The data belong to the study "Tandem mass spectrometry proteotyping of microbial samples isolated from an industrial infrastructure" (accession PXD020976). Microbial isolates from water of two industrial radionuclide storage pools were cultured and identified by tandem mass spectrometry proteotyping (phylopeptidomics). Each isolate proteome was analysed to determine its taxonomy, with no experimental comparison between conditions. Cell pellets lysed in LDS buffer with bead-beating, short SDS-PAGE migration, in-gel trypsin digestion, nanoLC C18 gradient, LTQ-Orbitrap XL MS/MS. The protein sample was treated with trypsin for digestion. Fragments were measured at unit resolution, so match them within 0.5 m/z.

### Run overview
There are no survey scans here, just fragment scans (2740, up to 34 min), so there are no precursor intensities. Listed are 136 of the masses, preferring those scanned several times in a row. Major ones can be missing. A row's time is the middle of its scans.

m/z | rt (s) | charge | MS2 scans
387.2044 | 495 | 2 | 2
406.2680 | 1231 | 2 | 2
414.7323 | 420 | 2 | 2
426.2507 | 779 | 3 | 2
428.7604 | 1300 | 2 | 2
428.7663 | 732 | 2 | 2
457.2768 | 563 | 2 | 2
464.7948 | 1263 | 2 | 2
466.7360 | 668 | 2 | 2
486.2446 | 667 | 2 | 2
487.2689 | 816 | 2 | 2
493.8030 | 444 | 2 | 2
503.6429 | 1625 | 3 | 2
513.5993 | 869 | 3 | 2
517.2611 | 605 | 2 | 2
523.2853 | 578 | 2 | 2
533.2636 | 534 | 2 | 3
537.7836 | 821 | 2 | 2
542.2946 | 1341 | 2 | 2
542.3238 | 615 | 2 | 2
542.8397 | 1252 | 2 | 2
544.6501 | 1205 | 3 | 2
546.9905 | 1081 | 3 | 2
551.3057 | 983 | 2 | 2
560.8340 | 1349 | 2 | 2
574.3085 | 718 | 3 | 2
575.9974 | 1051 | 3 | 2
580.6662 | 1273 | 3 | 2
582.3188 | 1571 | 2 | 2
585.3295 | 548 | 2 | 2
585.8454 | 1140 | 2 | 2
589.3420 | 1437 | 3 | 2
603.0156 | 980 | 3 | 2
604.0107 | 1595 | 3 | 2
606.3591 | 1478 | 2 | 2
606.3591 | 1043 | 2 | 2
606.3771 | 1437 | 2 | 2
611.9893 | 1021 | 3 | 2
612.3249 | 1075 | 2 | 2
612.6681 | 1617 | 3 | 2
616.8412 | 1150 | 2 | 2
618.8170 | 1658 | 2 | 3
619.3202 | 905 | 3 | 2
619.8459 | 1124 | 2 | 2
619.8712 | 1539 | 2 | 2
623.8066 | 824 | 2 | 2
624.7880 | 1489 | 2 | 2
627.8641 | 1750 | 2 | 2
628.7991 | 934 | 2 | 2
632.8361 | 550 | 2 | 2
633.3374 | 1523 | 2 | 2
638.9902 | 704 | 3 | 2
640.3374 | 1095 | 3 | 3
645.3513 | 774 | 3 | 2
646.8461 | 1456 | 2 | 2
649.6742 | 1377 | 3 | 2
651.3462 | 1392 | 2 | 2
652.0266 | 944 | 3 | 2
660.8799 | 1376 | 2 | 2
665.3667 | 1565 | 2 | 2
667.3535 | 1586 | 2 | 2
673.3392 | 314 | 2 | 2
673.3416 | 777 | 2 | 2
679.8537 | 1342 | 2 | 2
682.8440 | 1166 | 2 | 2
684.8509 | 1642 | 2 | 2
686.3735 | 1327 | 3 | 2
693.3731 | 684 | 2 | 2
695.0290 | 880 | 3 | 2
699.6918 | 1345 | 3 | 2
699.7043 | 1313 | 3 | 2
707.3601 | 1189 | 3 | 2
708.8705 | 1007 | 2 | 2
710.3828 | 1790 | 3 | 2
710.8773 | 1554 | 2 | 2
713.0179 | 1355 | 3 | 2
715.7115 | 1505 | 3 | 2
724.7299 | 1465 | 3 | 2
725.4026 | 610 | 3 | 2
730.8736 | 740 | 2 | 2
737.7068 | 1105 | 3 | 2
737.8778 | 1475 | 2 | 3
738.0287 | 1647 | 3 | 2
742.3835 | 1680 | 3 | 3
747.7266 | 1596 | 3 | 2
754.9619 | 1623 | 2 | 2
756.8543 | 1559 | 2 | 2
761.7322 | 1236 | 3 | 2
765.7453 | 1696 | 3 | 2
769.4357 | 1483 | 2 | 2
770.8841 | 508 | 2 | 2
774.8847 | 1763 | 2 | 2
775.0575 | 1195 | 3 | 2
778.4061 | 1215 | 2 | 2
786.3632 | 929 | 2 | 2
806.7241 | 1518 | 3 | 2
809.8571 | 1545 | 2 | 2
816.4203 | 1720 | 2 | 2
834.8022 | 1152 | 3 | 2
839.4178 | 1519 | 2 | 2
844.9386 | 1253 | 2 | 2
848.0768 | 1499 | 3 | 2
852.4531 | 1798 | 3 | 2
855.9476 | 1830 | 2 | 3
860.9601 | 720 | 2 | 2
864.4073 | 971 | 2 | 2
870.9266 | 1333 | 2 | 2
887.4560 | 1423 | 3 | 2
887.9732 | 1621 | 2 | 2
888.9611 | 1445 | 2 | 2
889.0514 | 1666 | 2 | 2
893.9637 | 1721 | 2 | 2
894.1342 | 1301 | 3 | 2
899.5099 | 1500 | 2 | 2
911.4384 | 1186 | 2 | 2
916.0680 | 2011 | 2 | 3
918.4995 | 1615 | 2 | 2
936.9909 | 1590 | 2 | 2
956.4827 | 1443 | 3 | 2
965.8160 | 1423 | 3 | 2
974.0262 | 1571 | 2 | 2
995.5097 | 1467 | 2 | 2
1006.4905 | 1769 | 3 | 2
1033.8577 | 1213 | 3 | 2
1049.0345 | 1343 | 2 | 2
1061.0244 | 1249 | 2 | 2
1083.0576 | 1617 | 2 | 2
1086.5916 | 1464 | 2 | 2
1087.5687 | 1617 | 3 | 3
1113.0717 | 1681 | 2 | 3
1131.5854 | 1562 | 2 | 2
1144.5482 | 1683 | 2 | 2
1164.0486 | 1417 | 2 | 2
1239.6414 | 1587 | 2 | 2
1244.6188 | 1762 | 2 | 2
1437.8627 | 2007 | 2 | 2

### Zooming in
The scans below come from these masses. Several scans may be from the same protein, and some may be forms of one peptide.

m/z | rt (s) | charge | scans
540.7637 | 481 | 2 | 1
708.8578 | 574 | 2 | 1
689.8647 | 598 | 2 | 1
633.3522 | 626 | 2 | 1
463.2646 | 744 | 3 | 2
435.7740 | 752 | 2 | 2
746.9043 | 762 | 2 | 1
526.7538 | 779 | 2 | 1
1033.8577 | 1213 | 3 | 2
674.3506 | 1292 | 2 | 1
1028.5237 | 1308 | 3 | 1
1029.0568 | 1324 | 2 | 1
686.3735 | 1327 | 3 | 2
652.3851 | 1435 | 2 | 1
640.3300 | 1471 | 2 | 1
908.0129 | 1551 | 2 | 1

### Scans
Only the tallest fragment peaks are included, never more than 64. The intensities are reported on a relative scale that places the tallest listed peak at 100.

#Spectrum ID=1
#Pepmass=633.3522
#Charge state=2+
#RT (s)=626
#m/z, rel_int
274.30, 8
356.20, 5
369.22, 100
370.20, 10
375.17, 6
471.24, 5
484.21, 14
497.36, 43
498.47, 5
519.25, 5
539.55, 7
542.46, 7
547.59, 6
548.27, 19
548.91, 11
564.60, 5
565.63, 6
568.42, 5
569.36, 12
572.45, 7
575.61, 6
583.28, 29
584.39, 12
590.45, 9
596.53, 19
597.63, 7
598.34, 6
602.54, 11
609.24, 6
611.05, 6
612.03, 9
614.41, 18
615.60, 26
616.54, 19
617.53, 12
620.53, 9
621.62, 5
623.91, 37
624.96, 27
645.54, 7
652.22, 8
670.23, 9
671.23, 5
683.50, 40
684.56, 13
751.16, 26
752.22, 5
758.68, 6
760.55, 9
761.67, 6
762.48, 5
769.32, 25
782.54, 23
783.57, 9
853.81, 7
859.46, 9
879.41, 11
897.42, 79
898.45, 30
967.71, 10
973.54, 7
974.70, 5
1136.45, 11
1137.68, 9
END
Proposed sequence: unknown

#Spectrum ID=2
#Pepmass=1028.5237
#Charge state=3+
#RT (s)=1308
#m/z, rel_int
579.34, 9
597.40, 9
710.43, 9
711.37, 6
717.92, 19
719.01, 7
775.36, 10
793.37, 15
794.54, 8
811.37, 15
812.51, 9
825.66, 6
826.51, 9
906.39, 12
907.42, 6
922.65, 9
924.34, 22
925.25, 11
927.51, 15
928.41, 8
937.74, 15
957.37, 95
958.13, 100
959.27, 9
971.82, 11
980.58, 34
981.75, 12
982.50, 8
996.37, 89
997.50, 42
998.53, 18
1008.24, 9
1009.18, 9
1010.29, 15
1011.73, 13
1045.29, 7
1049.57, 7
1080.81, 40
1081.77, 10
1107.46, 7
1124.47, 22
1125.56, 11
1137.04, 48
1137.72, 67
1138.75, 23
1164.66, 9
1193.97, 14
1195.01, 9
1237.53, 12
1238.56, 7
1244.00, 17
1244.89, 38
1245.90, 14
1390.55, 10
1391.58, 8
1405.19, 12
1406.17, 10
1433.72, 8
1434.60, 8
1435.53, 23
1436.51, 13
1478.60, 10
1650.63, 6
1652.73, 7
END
Proposed sequence: TLPDAVTIIDPKEEQPVLQPMSQDYGAK
Probability correct: 0.90
Assignments: 579.34 -> b6-H2O, 597.40 -> b6, 793.37 -> b8-H2O, 794.54 -> b8-H2O isotope, 811.37 -> b8, 812.51 -> b8 isotope, 906.39 -> b9-H2O, 907.42 -> b9-H2O isotope, 924.34 -> b9 or b17++, 957.37 -> y26+++, 980.58 -> b18++, 996.37 -> y9, 997.50 -> y9 isotope, 1080.81 -> y19++, 1107.46 -> y10-NH3, 1124.47 -> y10, 1125.56 -> y10 isotope, 1137.04 -> y20++, 1237.53 -> y11, 1238.56 -> y11 isotope, 1244.00 -> y22++, 1405.19 -> b25++, 1433.72 -> y13 or b26++, 1435.53 -> y26++

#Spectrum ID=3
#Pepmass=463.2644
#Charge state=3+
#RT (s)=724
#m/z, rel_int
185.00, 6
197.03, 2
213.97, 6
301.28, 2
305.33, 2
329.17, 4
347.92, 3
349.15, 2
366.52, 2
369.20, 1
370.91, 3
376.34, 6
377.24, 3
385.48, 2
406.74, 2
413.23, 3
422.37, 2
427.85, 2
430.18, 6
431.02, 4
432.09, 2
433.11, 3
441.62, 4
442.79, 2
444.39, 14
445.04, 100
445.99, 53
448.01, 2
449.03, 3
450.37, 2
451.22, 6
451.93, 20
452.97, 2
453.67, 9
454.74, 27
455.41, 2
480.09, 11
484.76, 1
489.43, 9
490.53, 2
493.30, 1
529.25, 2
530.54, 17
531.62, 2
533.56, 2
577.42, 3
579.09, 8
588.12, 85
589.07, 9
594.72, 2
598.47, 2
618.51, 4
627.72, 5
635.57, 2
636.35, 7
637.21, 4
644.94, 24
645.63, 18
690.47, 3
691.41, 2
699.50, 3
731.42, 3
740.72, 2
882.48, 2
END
Proposed sequence: VNDTVKIELATGK
Probability correct: 0.99
Assignments: 305.33 -> y3, 366.52 -> y7++, 376.34 -> y4, 413.23 -> b4-NH3, 450.37 -> b8++, 480.09 -> y9++, 489.43 -> y5, 490.53 -> y5 isotope, 530.54 -> y10++, 588.12 -> y11++, 618.51 -> y6, 644.94 -> y12++, 731.42 -> y7

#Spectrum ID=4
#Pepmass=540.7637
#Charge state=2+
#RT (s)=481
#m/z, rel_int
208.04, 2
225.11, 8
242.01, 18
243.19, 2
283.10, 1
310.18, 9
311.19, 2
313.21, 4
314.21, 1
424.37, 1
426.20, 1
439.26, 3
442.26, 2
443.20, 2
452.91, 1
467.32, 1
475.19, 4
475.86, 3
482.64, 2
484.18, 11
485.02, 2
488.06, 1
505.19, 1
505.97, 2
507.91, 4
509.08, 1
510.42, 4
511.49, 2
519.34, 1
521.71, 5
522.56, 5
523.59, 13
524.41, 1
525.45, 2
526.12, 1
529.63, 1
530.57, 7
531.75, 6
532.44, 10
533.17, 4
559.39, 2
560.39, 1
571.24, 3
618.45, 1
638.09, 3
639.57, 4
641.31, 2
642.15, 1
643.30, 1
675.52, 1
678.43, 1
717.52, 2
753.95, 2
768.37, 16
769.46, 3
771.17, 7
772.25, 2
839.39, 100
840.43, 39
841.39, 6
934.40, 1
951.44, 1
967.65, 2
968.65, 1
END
Proposed sequence: IQAEEAEYK
Probability correct: 0.99
Assignments: 225.11 -> b2-NH3, 242.01 -> b2, 310.18 -> y2, 313.21 -> b3, 439.26 -> y3, 442.26 -> b4, 484.18 -> y8++, 571.24 -> b5, 768.37 -> y6, 769.46 -> y6 isotope, 839.39 -> y7, 840.43 -> y7 isotope

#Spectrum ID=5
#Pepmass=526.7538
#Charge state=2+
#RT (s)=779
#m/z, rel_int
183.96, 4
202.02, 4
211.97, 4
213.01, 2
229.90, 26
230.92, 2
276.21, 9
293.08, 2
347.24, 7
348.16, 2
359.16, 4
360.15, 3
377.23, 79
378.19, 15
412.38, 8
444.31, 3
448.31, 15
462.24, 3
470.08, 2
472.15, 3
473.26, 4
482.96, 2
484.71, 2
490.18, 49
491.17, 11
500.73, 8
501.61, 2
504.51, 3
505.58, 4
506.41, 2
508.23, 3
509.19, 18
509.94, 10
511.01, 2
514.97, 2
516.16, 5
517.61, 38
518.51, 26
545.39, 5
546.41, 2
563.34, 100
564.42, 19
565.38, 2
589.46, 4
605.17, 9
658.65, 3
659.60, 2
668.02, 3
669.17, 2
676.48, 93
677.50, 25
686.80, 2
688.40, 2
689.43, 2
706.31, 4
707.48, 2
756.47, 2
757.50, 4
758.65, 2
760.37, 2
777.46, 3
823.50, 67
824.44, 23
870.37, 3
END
Proposed sequence: NDFIDTATR
Probability correct: 0.99
Assignments: 276.21 -> y2, 347.24 -> y3, 359.16 -> b3-H2O, 377.23 -> b3, 378.19 -> b3 isotope, 412.38 -> y7++, 448.31 -> y4, 462.24 -> a4, 473.26 -> b4-NH3, 490.18 -> b4, 491.17 -> b4 isotope, 517.61 -> precursor-H2O++, 545.39 -> y5-H2O, 546.41 -> y5-H2O isotope, 563.34 -> y5, 564.42 -> y5 isotope, 605.17 -> b5, 676.48 -> y6, 677.50 -> y6 isotope, 706.31 -> b6, 707.48 -> b6 isotope, 760.37 -> b7-NH3, 777.46 -> b7, 823.50 -> y7, 824.44 -> y7 isotope

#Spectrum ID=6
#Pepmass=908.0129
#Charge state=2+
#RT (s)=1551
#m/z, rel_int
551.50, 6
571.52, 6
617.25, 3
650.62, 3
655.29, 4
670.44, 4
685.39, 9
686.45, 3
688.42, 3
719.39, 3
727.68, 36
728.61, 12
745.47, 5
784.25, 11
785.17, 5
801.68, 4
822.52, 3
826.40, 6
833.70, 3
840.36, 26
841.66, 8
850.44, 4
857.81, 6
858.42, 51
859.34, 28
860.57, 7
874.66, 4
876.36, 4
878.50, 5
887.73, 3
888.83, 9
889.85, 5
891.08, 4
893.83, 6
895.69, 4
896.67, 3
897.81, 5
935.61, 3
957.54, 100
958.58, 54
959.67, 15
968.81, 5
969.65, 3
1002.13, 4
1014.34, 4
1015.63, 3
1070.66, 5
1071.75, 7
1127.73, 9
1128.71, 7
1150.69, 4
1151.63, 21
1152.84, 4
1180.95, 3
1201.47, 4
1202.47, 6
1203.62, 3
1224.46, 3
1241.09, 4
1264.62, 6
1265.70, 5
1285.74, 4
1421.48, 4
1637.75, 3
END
Proposed sequence: TFLPASAGLPPLVNYVR
Probability correct: 0.99
Assignments: 551.50 -> y4, 617.25 -> b6, 650.62 -> y5, 670.44 -> b7-H2O, 688.42 -> b7, 727.68 -> y14++, 784.25 -> y15++, 840.36 -> b9-H2O, 858.42 -> b9, 859.34 -> b9 isotope, 957.54 -> y8, 958.58 -> y8 isotope, 1070.66 -> y9, 1127.73 -> y10, 1128.71 -> y10 isotope, 1285.74 -> y12

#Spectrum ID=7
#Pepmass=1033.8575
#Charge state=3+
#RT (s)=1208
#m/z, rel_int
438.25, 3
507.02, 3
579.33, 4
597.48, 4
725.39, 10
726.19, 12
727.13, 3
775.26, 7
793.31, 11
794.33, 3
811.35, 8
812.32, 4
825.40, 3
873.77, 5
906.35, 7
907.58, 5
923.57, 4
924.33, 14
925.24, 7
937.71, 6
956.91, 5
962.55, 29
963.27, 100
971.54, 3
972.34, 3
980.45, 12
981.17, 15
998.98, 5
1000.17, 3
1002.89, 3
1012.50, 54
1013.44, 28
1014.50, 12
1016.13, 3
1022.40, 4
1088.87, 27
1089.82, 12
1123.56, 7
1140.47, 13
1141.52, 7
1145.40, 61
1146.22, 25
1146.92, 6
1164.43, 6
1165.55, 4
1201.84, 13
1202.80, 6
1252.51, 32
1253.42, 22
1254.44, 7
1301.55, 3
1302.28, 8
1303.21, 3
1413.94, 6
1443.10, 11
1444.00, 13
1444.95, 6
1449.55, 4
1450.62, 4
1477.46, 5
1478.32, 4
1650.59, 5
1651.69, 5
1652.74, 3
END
Against scan 2, the neutral mass is about 16.00 Da heavier. Recurring here: scan 2's b8 and b18++. Moved by the same mass, divided by the ion's charge: that scan's y9 to 1012.50, y10 to 1140.47, y19++ to 1088.87, y20++ to 1145.40, y26++ to 1443.10.
Proposed sequence: TLPDAVTIIDPKEEQPVLQPM[Oxidation]SQDYGAK
Probability correct: 0.90
Assignments: 438.25 -> y4, 579.33 -> b6-H2O, 725.39 -> y13++, 726.19 -> y19+++, 793.31 -> b8-H2O, 794.33 -> b8-H2O isotope, 811.35 -> b8, 812.32 -> b8 isotope, 906.35 -> b9-H2O, 924.33 -> b9 or b17++, 962.55 -> y26+++, 980.45 -> b18++, 1012.50 -> y9, 1013.44 -> y9 isotope, 1088.87 -> y19++, 1140.47 -> y10, 1141.52 -> y10 isotope, 1145.40 -> y20++, 1201.84 -> y21++, 1252.51 -> y22++, 1301.55 -> y23++, 1443.10 -> y26++, 1449.55 -> y13, 1450.62 -> y13 isotope, 1650.59 -> b15, 1651.69 -> b15 isotope

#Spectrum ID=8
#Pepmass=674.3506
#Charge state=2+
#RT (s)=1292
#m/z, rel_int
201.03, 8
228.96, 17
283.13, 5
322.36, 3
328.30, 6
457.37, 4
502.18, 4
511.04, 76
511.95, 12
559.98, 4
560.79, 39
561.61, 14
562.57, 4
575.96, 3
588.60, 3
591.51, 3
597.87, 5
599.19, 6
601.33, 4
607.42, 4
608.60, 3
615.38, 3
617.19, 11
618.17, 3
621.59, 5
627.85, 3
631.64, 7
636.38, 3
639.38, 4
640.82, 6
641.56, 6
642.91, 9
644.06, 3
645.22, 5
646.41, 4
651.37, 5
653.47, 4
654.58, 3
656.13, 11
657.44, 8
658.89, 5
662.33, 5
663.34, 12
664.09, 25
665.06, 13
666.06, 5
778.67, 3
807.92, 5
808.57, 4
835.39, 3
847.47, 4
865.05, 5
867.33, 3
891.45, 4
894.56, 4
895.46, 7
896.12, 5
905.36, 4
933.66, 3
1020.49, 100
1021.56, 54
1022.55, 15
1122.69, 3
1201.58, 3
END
Proposed sequence: DLVPDLTHFYK
Probability correct: 0.85
Assignments: 201.03 -> a2, 228.96 -> b2, 328.30 -> b3, 457.37 -> y3, 511.04 -> y8++, 560.79 -> y9++, 617.19 -> y10++, 653.47 -> b6, 891.45 -> b8, 905.36 -> y7-H2O, 1020.49 -> y8, 1021.56 -> y8 isotope, 1201.58 -> b10

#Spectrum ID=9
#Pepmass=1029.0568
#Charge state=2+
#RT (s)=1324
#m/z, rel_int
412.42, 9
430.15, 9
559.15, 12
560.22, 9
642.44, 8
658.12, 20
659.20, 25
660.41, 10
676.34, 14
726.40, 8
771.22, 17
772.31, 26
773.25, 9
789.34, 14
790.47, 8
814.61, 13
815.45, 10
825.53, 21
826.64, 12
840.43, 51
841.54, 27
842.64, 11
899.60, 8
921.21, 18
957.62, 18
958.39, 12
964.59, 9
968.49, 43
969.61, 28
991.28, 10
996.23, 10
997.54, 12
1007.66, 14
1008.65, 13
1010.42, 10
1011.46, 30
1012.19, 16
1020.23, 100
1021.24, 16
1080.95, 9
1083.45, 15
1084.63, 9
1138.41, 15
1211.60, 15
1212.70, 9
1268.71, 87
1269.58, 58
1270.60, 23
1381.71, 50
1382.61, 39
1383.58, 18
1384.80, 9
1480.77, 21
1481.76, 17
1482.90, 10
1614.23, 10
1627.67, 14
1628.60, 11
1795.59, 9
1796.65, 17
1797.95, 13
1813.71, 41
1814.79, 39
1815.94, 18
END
Proposed sequence: ESNVFVIGQDKPWISLPK
Probability correct: 0.99
Assignments: 430.15 -> b4, 559.15 -> b5-H2O, 659.20 -> b6-NH3, 676.34 -> b6, 726.40 -> y6-NH3, 772.31 -> b7-NH3, 773.25 -> b7-NH3 isotope, 789.34 -> b7, 790.47 -> b7 isotope, 814.61 -> y14++, 840.43 -> y7, 841.54 -> y7 isotope, 921.21 -> y16++, 964.59 -> y17++, 968.49 -> y8, 969.61 -> y8 isotope, 1020.23 -> precursor-H2O++, 1083.45 -> y9, 1084.63 -> y9 isotope, 1211.60 -> y10, 1212.70 -> y10 isotope, 1268.71 -> y11, 1269.58 -> y11 isotope, 1381.71 -> y12, 1382.61 -> y12 isotope, 1480.77 -> y13, 1481.76 -> y13 isotope, 1813.71 -> b16, 1814.79 -> b16 isotope

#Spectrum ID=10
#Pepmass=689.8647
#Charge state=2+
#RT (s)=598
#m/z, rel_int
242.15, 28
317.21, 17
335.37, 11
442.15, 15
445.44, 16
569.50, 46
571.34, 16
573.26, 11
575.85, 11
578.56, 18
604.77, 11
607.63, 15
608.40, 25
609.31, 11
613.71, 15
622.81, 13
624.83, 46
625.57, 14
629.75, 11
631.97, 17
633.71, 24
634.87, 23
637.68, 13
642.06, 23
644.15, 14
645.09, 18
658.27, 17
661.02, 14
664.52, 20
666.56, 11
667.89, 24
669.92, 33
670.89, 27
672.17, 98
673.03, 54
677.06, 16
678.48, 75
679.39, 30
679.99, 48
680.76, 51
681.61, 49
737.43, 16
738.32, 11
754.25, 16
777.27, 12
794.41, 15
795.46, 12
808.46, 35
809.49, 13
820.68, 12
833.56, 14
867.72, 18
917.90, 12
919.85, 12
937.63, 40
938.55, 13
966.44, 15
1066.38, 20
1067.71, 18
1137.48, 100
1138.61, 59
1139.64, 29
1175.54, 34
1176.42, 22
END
Against scan 4, the neutral mass is about 298.20 Da heavier. Shared peaks include scan 4's b2, b4 and b5. Shifted by that mass: scan 4's y2 to 608.40 (y5 here), y3 to 737.43 (y6 here), y6 to 1066.38 (y9 here), y7 to 1137.48 (y10 here).
Proposed sequence: IQAEEAEYKLGK
Probability correct: 0.99
Assignments: 242.15 -> b2, 317.21 -> y3, 442.15 -> b4, 445.44 -> y4, 569.50 -> y10++, 571.34 -> b5, 608.40 -> y5, 609.31 -> y5 isotope, 680.76 -> precursor-H2O++, 737.43 -> y6, 754.25 -> b7-NH3, 808.46 -> y7, 809.49 -> y7 isotope, 937.63 -> y8, 938.55 -> y8 isotope, 1066.38 -> y9, 1137.48 -> y10, 1138.61 -> y10 isotope, 1175.54 -> b10, 1176.42 -> b10 isotope

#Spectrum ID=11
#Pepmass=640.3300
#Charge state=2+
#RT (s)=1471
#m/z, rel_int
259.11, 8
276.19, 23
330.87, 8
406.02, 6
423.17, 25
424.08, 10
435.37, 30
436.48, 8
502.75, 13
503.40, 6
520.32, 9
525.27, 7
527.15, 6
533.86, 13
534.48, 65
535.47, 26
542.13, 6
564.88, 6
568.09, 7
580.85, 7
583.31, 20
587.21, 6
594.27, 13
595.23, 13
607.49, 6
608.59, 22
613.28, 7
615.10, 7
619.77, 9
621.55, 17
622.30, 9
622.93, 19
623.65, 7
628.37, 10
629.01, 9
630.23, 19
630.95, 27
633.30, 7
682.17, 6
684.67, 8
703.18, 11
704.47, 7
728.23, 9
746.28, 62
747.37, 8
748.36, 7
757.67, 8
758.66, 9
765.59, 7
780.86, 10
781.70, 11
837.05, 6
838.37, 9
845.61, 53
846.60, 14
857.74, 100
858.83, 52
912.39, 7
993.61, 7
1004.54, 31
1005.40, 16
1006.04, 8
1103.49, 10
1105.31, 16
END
Proposed sequence: DC[Carbamidomethyl]M[Oxidation]PLIVFIR
Probability correct: 0.99
Assignments: 276.19 -> b2, 423.17 -> b3, 435.37 -> y3, 436.48 -> y3 isotope, 520.32 -> b4, 534.48 -> y4, 535.47 -> y4 isotope, 633.30 -> b5, 746.28 -> b6, 747.37 -> b6 isotope, 845.61 -> b7, 846.60 -> b7 isotope, 857.74 -> y7, 858.83 -> y7 isotope, 1004.54 -> y8, 1005.40 -> y8 isotope

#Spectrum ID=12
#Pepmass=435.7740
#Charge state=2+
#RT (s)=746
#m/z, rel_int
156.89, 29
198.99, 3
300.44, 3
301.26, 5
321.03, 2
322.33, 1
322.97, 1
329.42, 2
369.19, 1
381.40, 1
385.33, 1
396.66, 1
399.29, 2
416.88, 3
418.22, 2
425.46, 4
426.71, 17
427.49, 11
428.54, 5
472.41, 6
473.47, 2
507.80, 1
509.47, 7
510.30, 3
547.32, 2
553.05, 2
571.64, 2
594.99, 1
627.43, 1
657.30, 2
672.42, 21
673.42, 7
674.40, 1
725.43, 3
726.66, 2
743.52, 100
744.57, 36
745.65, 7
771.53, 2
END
Proposed sequence: VVAELLAR
Probability correct: 0.60
Assignments: 301.26 -> y5++, 399.29 -> b4, 426.71 -> precursor-H2O++, 472.41 -> y4, 473.47 -> y4 isotope, 672.42 -> y6, 673.42 -> y6 isotope

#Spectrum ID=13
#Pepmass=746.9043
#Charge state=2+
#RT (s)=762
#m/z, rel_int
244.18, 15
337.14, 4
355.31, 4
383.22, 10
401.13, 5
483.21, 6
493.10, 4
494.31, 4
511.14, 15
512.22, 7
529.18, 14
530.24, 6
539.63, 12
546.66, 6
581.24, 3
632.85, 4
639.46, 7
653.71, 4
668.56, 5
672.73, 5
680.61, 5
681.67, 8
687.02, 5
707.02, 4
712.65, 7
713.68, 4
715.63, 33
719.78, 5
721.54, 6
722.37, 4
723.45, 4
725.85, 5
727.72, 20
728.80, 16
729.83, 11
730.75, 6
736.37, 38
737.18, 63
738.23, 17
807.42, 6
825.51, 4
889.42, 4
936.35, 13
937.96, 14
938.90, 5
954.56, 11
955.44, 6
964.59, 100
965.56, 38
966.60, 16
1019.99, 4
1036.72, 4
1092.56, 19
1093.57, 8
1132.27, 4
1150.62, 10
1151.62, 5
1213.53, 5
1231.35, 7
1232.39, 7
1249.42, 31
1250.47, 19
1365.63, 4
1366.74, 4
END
Proposed sequence: EGTIQPQAEPVVPK
Probability correct: 0.99
Assignments: 244.18 -> y2, 383.22 -> b4-H2O, 401.13 -> b4, 511.14 -> b5-H2O, 529.18 -> b5, 530.24 -> b5 isotope, 539.63 -> y5, 668.56 -> y6, 721.54 -> y7-H2O, 736.37 -> b7-H2O, 807.42 -> b8-H2O, 825.51 -> b8, 936.35 -> b9-H2O, 954.56 -> b9, 955.44 -> b9 isotope, 964.59 -> y9, 965.56 -> y9 isotope, 1092.56 -> y10, 1093.57 -> y10 isotope, 1150.62 -> b11, 1151.62 -> b11 isotope, 1249.42 -> b12, 1250.47 -> b12 isotope

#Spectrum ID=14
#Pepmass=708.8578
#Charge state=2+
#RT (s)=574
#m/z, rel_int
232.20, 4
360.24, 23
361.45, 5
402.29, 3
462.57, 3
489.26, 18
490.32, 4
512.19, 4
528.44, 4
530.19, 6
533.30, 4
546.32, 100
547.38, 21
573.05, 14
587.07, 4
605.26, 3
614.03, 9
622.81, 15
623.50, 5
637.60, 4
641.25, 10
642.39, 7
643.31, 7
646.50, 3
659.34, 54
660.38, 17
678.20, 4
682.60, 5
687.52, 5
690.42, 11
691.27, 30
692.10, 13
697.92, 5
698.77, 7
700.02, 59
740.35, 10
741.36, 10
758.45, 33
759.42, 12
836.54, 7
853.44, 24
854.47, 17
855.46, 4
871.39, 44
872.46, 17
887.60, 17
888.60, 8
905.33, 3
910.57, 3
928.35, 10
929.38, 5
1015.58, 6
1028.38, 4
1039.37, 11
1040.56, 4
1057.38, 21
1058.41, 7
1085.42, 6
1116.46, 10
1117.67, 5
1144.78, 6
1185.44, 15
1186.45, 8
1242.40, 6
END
Proposed sequence: ATQTQEVLGEQGR
Probability correct: 0.99
Assignments: 232.20 -> y2, 360.24 -> y3, 402.29 -> b4, 489.26 -> y4, 490.32 -> y4 isotope, 512.19 -> b5-H2O, 530.19 -> b5, 546.32 -> y5, 547.38 -> y5 isotope, 614.03 -> y11-H2O++, 622.81 -> y11++, 641.25 -> b6-H2O or y6-H2O, 659.34 -> y6, 660.38 -> y6 isotope, 700.02 -> precursor-H2O++, 740.35 -> b7-H2O or y7-H2O, 741.36 -> b7-NH3 or y7-NH3, 758.45 -> y7, 759.42 -> y7 isotope, 853.44 -> b8-H2O, 871.39 -> b8, 872.46 -> b8 isotope, 887.60 -> y8, 888.60 -> y8 isotope, 910.57 -> b9-H2O, 928.35 -> b9, 929.38 -> b9 isotope, 1015.58 -> y9, 1039.37 -> b10-H2O, 1057.38 -> b10, 1058.41 -> b10 isotope, 1116.46 -> y10, 1185.44 -> b11, 1186.45 -> b11 isotope

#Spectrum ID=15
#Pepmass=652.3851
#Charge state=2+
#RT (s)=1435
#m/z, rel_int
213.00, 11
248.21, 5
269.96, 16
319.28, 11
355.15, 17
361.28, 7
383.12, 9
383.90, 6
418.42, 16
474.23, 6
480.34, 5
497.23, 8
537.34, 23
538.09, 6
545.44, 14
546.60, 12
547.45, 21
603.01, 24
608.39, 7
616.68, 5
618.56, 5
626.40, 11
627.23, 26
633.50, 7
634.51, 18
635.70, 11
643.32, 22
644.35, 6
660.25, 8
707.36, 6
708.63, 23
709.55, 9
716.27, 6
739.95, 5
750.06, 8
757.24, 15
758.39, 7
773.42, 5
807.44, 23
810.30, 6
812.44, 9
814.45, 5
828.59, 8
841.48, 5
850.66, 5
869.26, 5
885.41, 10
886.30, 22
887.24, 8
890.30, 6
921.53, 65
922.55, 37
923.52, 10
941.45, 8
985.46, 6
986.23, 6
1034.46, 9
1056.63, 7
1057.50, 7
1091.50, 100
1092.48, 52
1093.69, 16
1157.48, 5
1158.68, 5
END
Proposed sequence: VLGINFIEVATK
Probability correct: 0.99
Assignments: 213.00 -> b2, 248.21 -> y2, 269.96 -> b3, 319.28 -> y3, 355.15 -> a4, 383.12 -> b4, 418.42 -> y4, 480.34 -> b5-NH3, 497.23 -> b5, 547.45 -> y5, 603.01 -> y11++, 626.40 -> b6-H2O, 627.23 -> b6-NH3, 660.25 -> y6, 757.24 -> b7, 758.39 -> b7 isotope, 807.44 -> y7, 886.30 -> b8, 887.24 -> b8 isotope, 921.53 -> y8, 922.55 -> y8 isotope, 985.46 -> b9, 1034.46 -> y9, 1056.63 -> b10, 1091.50 -> y10, 1092.48 -> y10 isotope, 1157.48 -> b11

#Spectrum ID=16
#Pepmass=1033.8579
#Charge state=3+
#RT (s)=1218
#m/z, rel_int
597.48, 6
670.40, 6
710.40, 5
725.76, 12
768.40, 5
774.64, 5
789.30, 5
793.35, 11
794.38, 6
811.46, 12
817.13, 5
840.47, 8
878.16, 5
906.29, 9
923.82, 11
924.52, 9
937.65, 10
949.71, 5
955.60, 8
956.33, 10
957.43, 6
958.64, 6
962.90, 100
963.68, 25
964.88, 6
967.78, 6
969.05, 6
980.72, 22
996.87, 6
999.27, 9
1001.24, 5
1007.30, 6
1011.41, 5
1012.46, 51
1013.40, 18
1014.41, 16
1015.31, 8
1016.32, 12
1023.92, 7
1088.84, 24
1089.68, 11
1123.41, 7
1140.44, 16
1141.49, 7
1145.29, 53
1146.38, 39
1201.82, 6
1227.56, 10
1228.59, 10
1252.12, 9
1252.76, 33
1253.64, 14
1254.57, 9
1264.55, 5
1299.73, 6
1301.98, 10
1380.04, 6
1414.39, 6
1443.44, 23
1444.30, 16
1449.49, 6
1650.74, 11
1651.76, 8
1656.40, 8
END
Same precursor as scan 7 and at about the same time. The peaks in common include scan 7's y9, y10, y19++, y20++, y22++, y23++, y26++ and y26+++.
Proposed sequence: TLPDAVTIIDPKEEQPVLQPM[Oxidation]SQDYGAK
Probability correct: 0.90
Assignments: 597.48 -> b6, 670.40 -> a7, 768.40 -> y7, 789.30 -> y14++, 793.35 -> b8-H2O, 794.38 -> b8-H2O isotope, 811.46 -> b8, 817.13 -> b15-H2O++, 923.82 -> b17++, 924.52 -> b9, 962.90 -> y26+++, 980.72 -> b18++, 1012.46 -> y9, 1013.40 -> y9 isotope, 1088.84 -> y19++, 1123.41 -> y10-NH3, 1140.44 -> y10, 1141.49 -> y10 isotope, 1145.29 -> y20++, 1252.12 -> y22++, 1264.55 -> b12, 1301.98 -> y23++, 1443.44 -> y26++, 1650.74 -> b15, 1651.76 -> b15 isotope

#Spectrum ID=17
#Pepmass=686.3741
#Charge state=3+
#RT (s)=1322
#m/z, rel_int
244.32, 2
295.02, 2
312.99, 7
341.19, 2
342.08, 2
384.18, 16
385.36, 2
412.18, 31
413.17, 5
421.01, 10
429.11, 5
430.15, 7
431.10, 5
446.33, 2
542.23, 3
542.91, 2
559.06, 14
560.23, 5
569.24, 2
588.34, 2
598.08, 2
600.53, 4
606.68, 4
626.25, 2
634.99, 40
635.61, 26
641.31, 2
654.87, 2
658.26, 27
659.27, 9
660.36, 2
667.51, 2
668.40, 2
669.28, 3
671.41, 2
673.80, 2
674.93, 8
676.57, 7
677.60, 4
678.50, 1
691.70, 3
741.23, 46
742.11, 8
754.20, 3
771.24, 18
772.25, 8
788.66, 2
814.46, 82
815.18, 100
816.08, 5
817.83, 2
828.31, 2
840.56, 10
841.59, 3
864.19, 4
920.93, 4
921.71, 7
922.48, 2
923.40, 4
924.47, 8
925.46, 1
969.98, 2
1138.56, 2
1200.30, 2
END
The same neutral mass as scan 9, in a different charge state and at about the same time. Shared peaks include scan 9's b4, b6, y7, y14++ and y16++.
Proposed sequence: ESNVFVIGQDKPWISLPK
Probability correct: 0.99
Assignments: 412.18 -> b4-H2O, 421.01 -> y7++, 430.15 -> b4, 542.23 -> y9++, 600.53 -> b11-H2O++, 606.68 -> y10++, 634.99 -> y11++, 658.26 -> b12++ or b6-H2O, 676.57 -> b6, 677.60 -> b6 isotope, 691.70 -> y12++, 741.23 -> y13++, 814.46 -> y14++, 840.56 -> y7, 841.59 -> y7 isotope, 864.19 -> y15++, 920.93 -> y16++

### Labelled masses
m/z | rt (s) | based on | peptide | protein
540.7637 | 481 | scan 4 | IQAEEAEYK | 40S ribosomal protein S4 (A0A168FPK0)
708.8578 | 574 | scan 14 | ATQTQEVLGEQGR | 40S ribosomal protein S3 (A0A168GBG6)
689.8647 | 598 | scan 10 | IQAEEAEYKLGK | 40S ribosomal protein S4 (A0A168FPK0)
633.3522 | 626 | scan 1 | unknown | -
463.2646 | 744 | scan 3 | VNDTVKIELATGK | 40S ribosomal protein S4 (A0A168FPK0)
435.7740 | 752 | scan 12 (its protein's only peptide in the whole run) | VVAELLAR (uncertain) | AMP-dependent synthetase and ligase (A0A168GLL1), if the peptide is right (rests on one peptide)
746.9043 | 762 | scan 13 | EGTIQPQAEPVVPK | ATP citrate synthase (A0A168C7Z3)
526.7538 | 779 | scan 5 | NDFIDTATR | 40S ribosomal protein S3 (A0A168GBG6)
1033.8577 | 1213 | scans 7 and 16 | TLPDAVTIIDPKEEQPVLQPM[Oxidation]SQDYGAK | 40S ribosomal protein S3 (A0A168GBG6)
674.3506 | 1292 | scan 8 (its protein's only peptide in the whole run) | DLVPDLTHFYK | Succinate dehydrogenase [ubiquinone] iron-sulfur subunit, mitochondrial (A0A168J744) (rests on one peptide)
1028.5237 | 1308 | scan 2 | TLPDAVTIIDPKEEQPVLQPMSQDYGAK | 40S ribosomal protein S3 (A0A168GBG6)
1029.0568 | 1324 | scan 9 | ESNVFVIGQDKPWISLPK | 40S ribosomal protein S4 (A0A168FPK0)
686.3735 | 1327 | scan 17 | ESNVFVIGQDKPWISLPK | 40S ribosomal protein S4 (A0A168FPK0)
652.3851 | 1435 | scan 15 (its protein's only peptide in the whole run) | VLGINFIEVATK | Carbamoyl phosphate synthase arginine-specific large chain, mitochondrial (A0A162K8U6) (rests on one peptide)
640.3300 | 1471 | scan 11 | DC[Carbamidomethyl]M[Oxidation]PLIVFIR | 40S ribosomal protein S4 (A0A168FPK0)
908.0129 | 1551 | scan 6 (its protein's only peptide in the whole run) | TFLPASAGLPPLVNYVR | Coatomer subunit alpha (A0A168KN99) (rests on one peptide)

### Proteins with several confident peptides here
- Scans 2, 5, 7, 14 and 16: 3 peptides of 40S ribosomal protein S3 (LEL_05957, A0A168GBG6, Akanthomyces lecanii). These scans cover residues 55-67, 168-176 and 206-233 of its 258 residues.
- Scans 3, 4, 9, 10, 11 and 17: 5 peptides of 40S ribosomal protein S4 (LEL_07445, A0A168FPK0, Akanthomyces lecanii). These scans cover residues 40-49, 114-125, 156-168 and 222-239 of its 259 residues.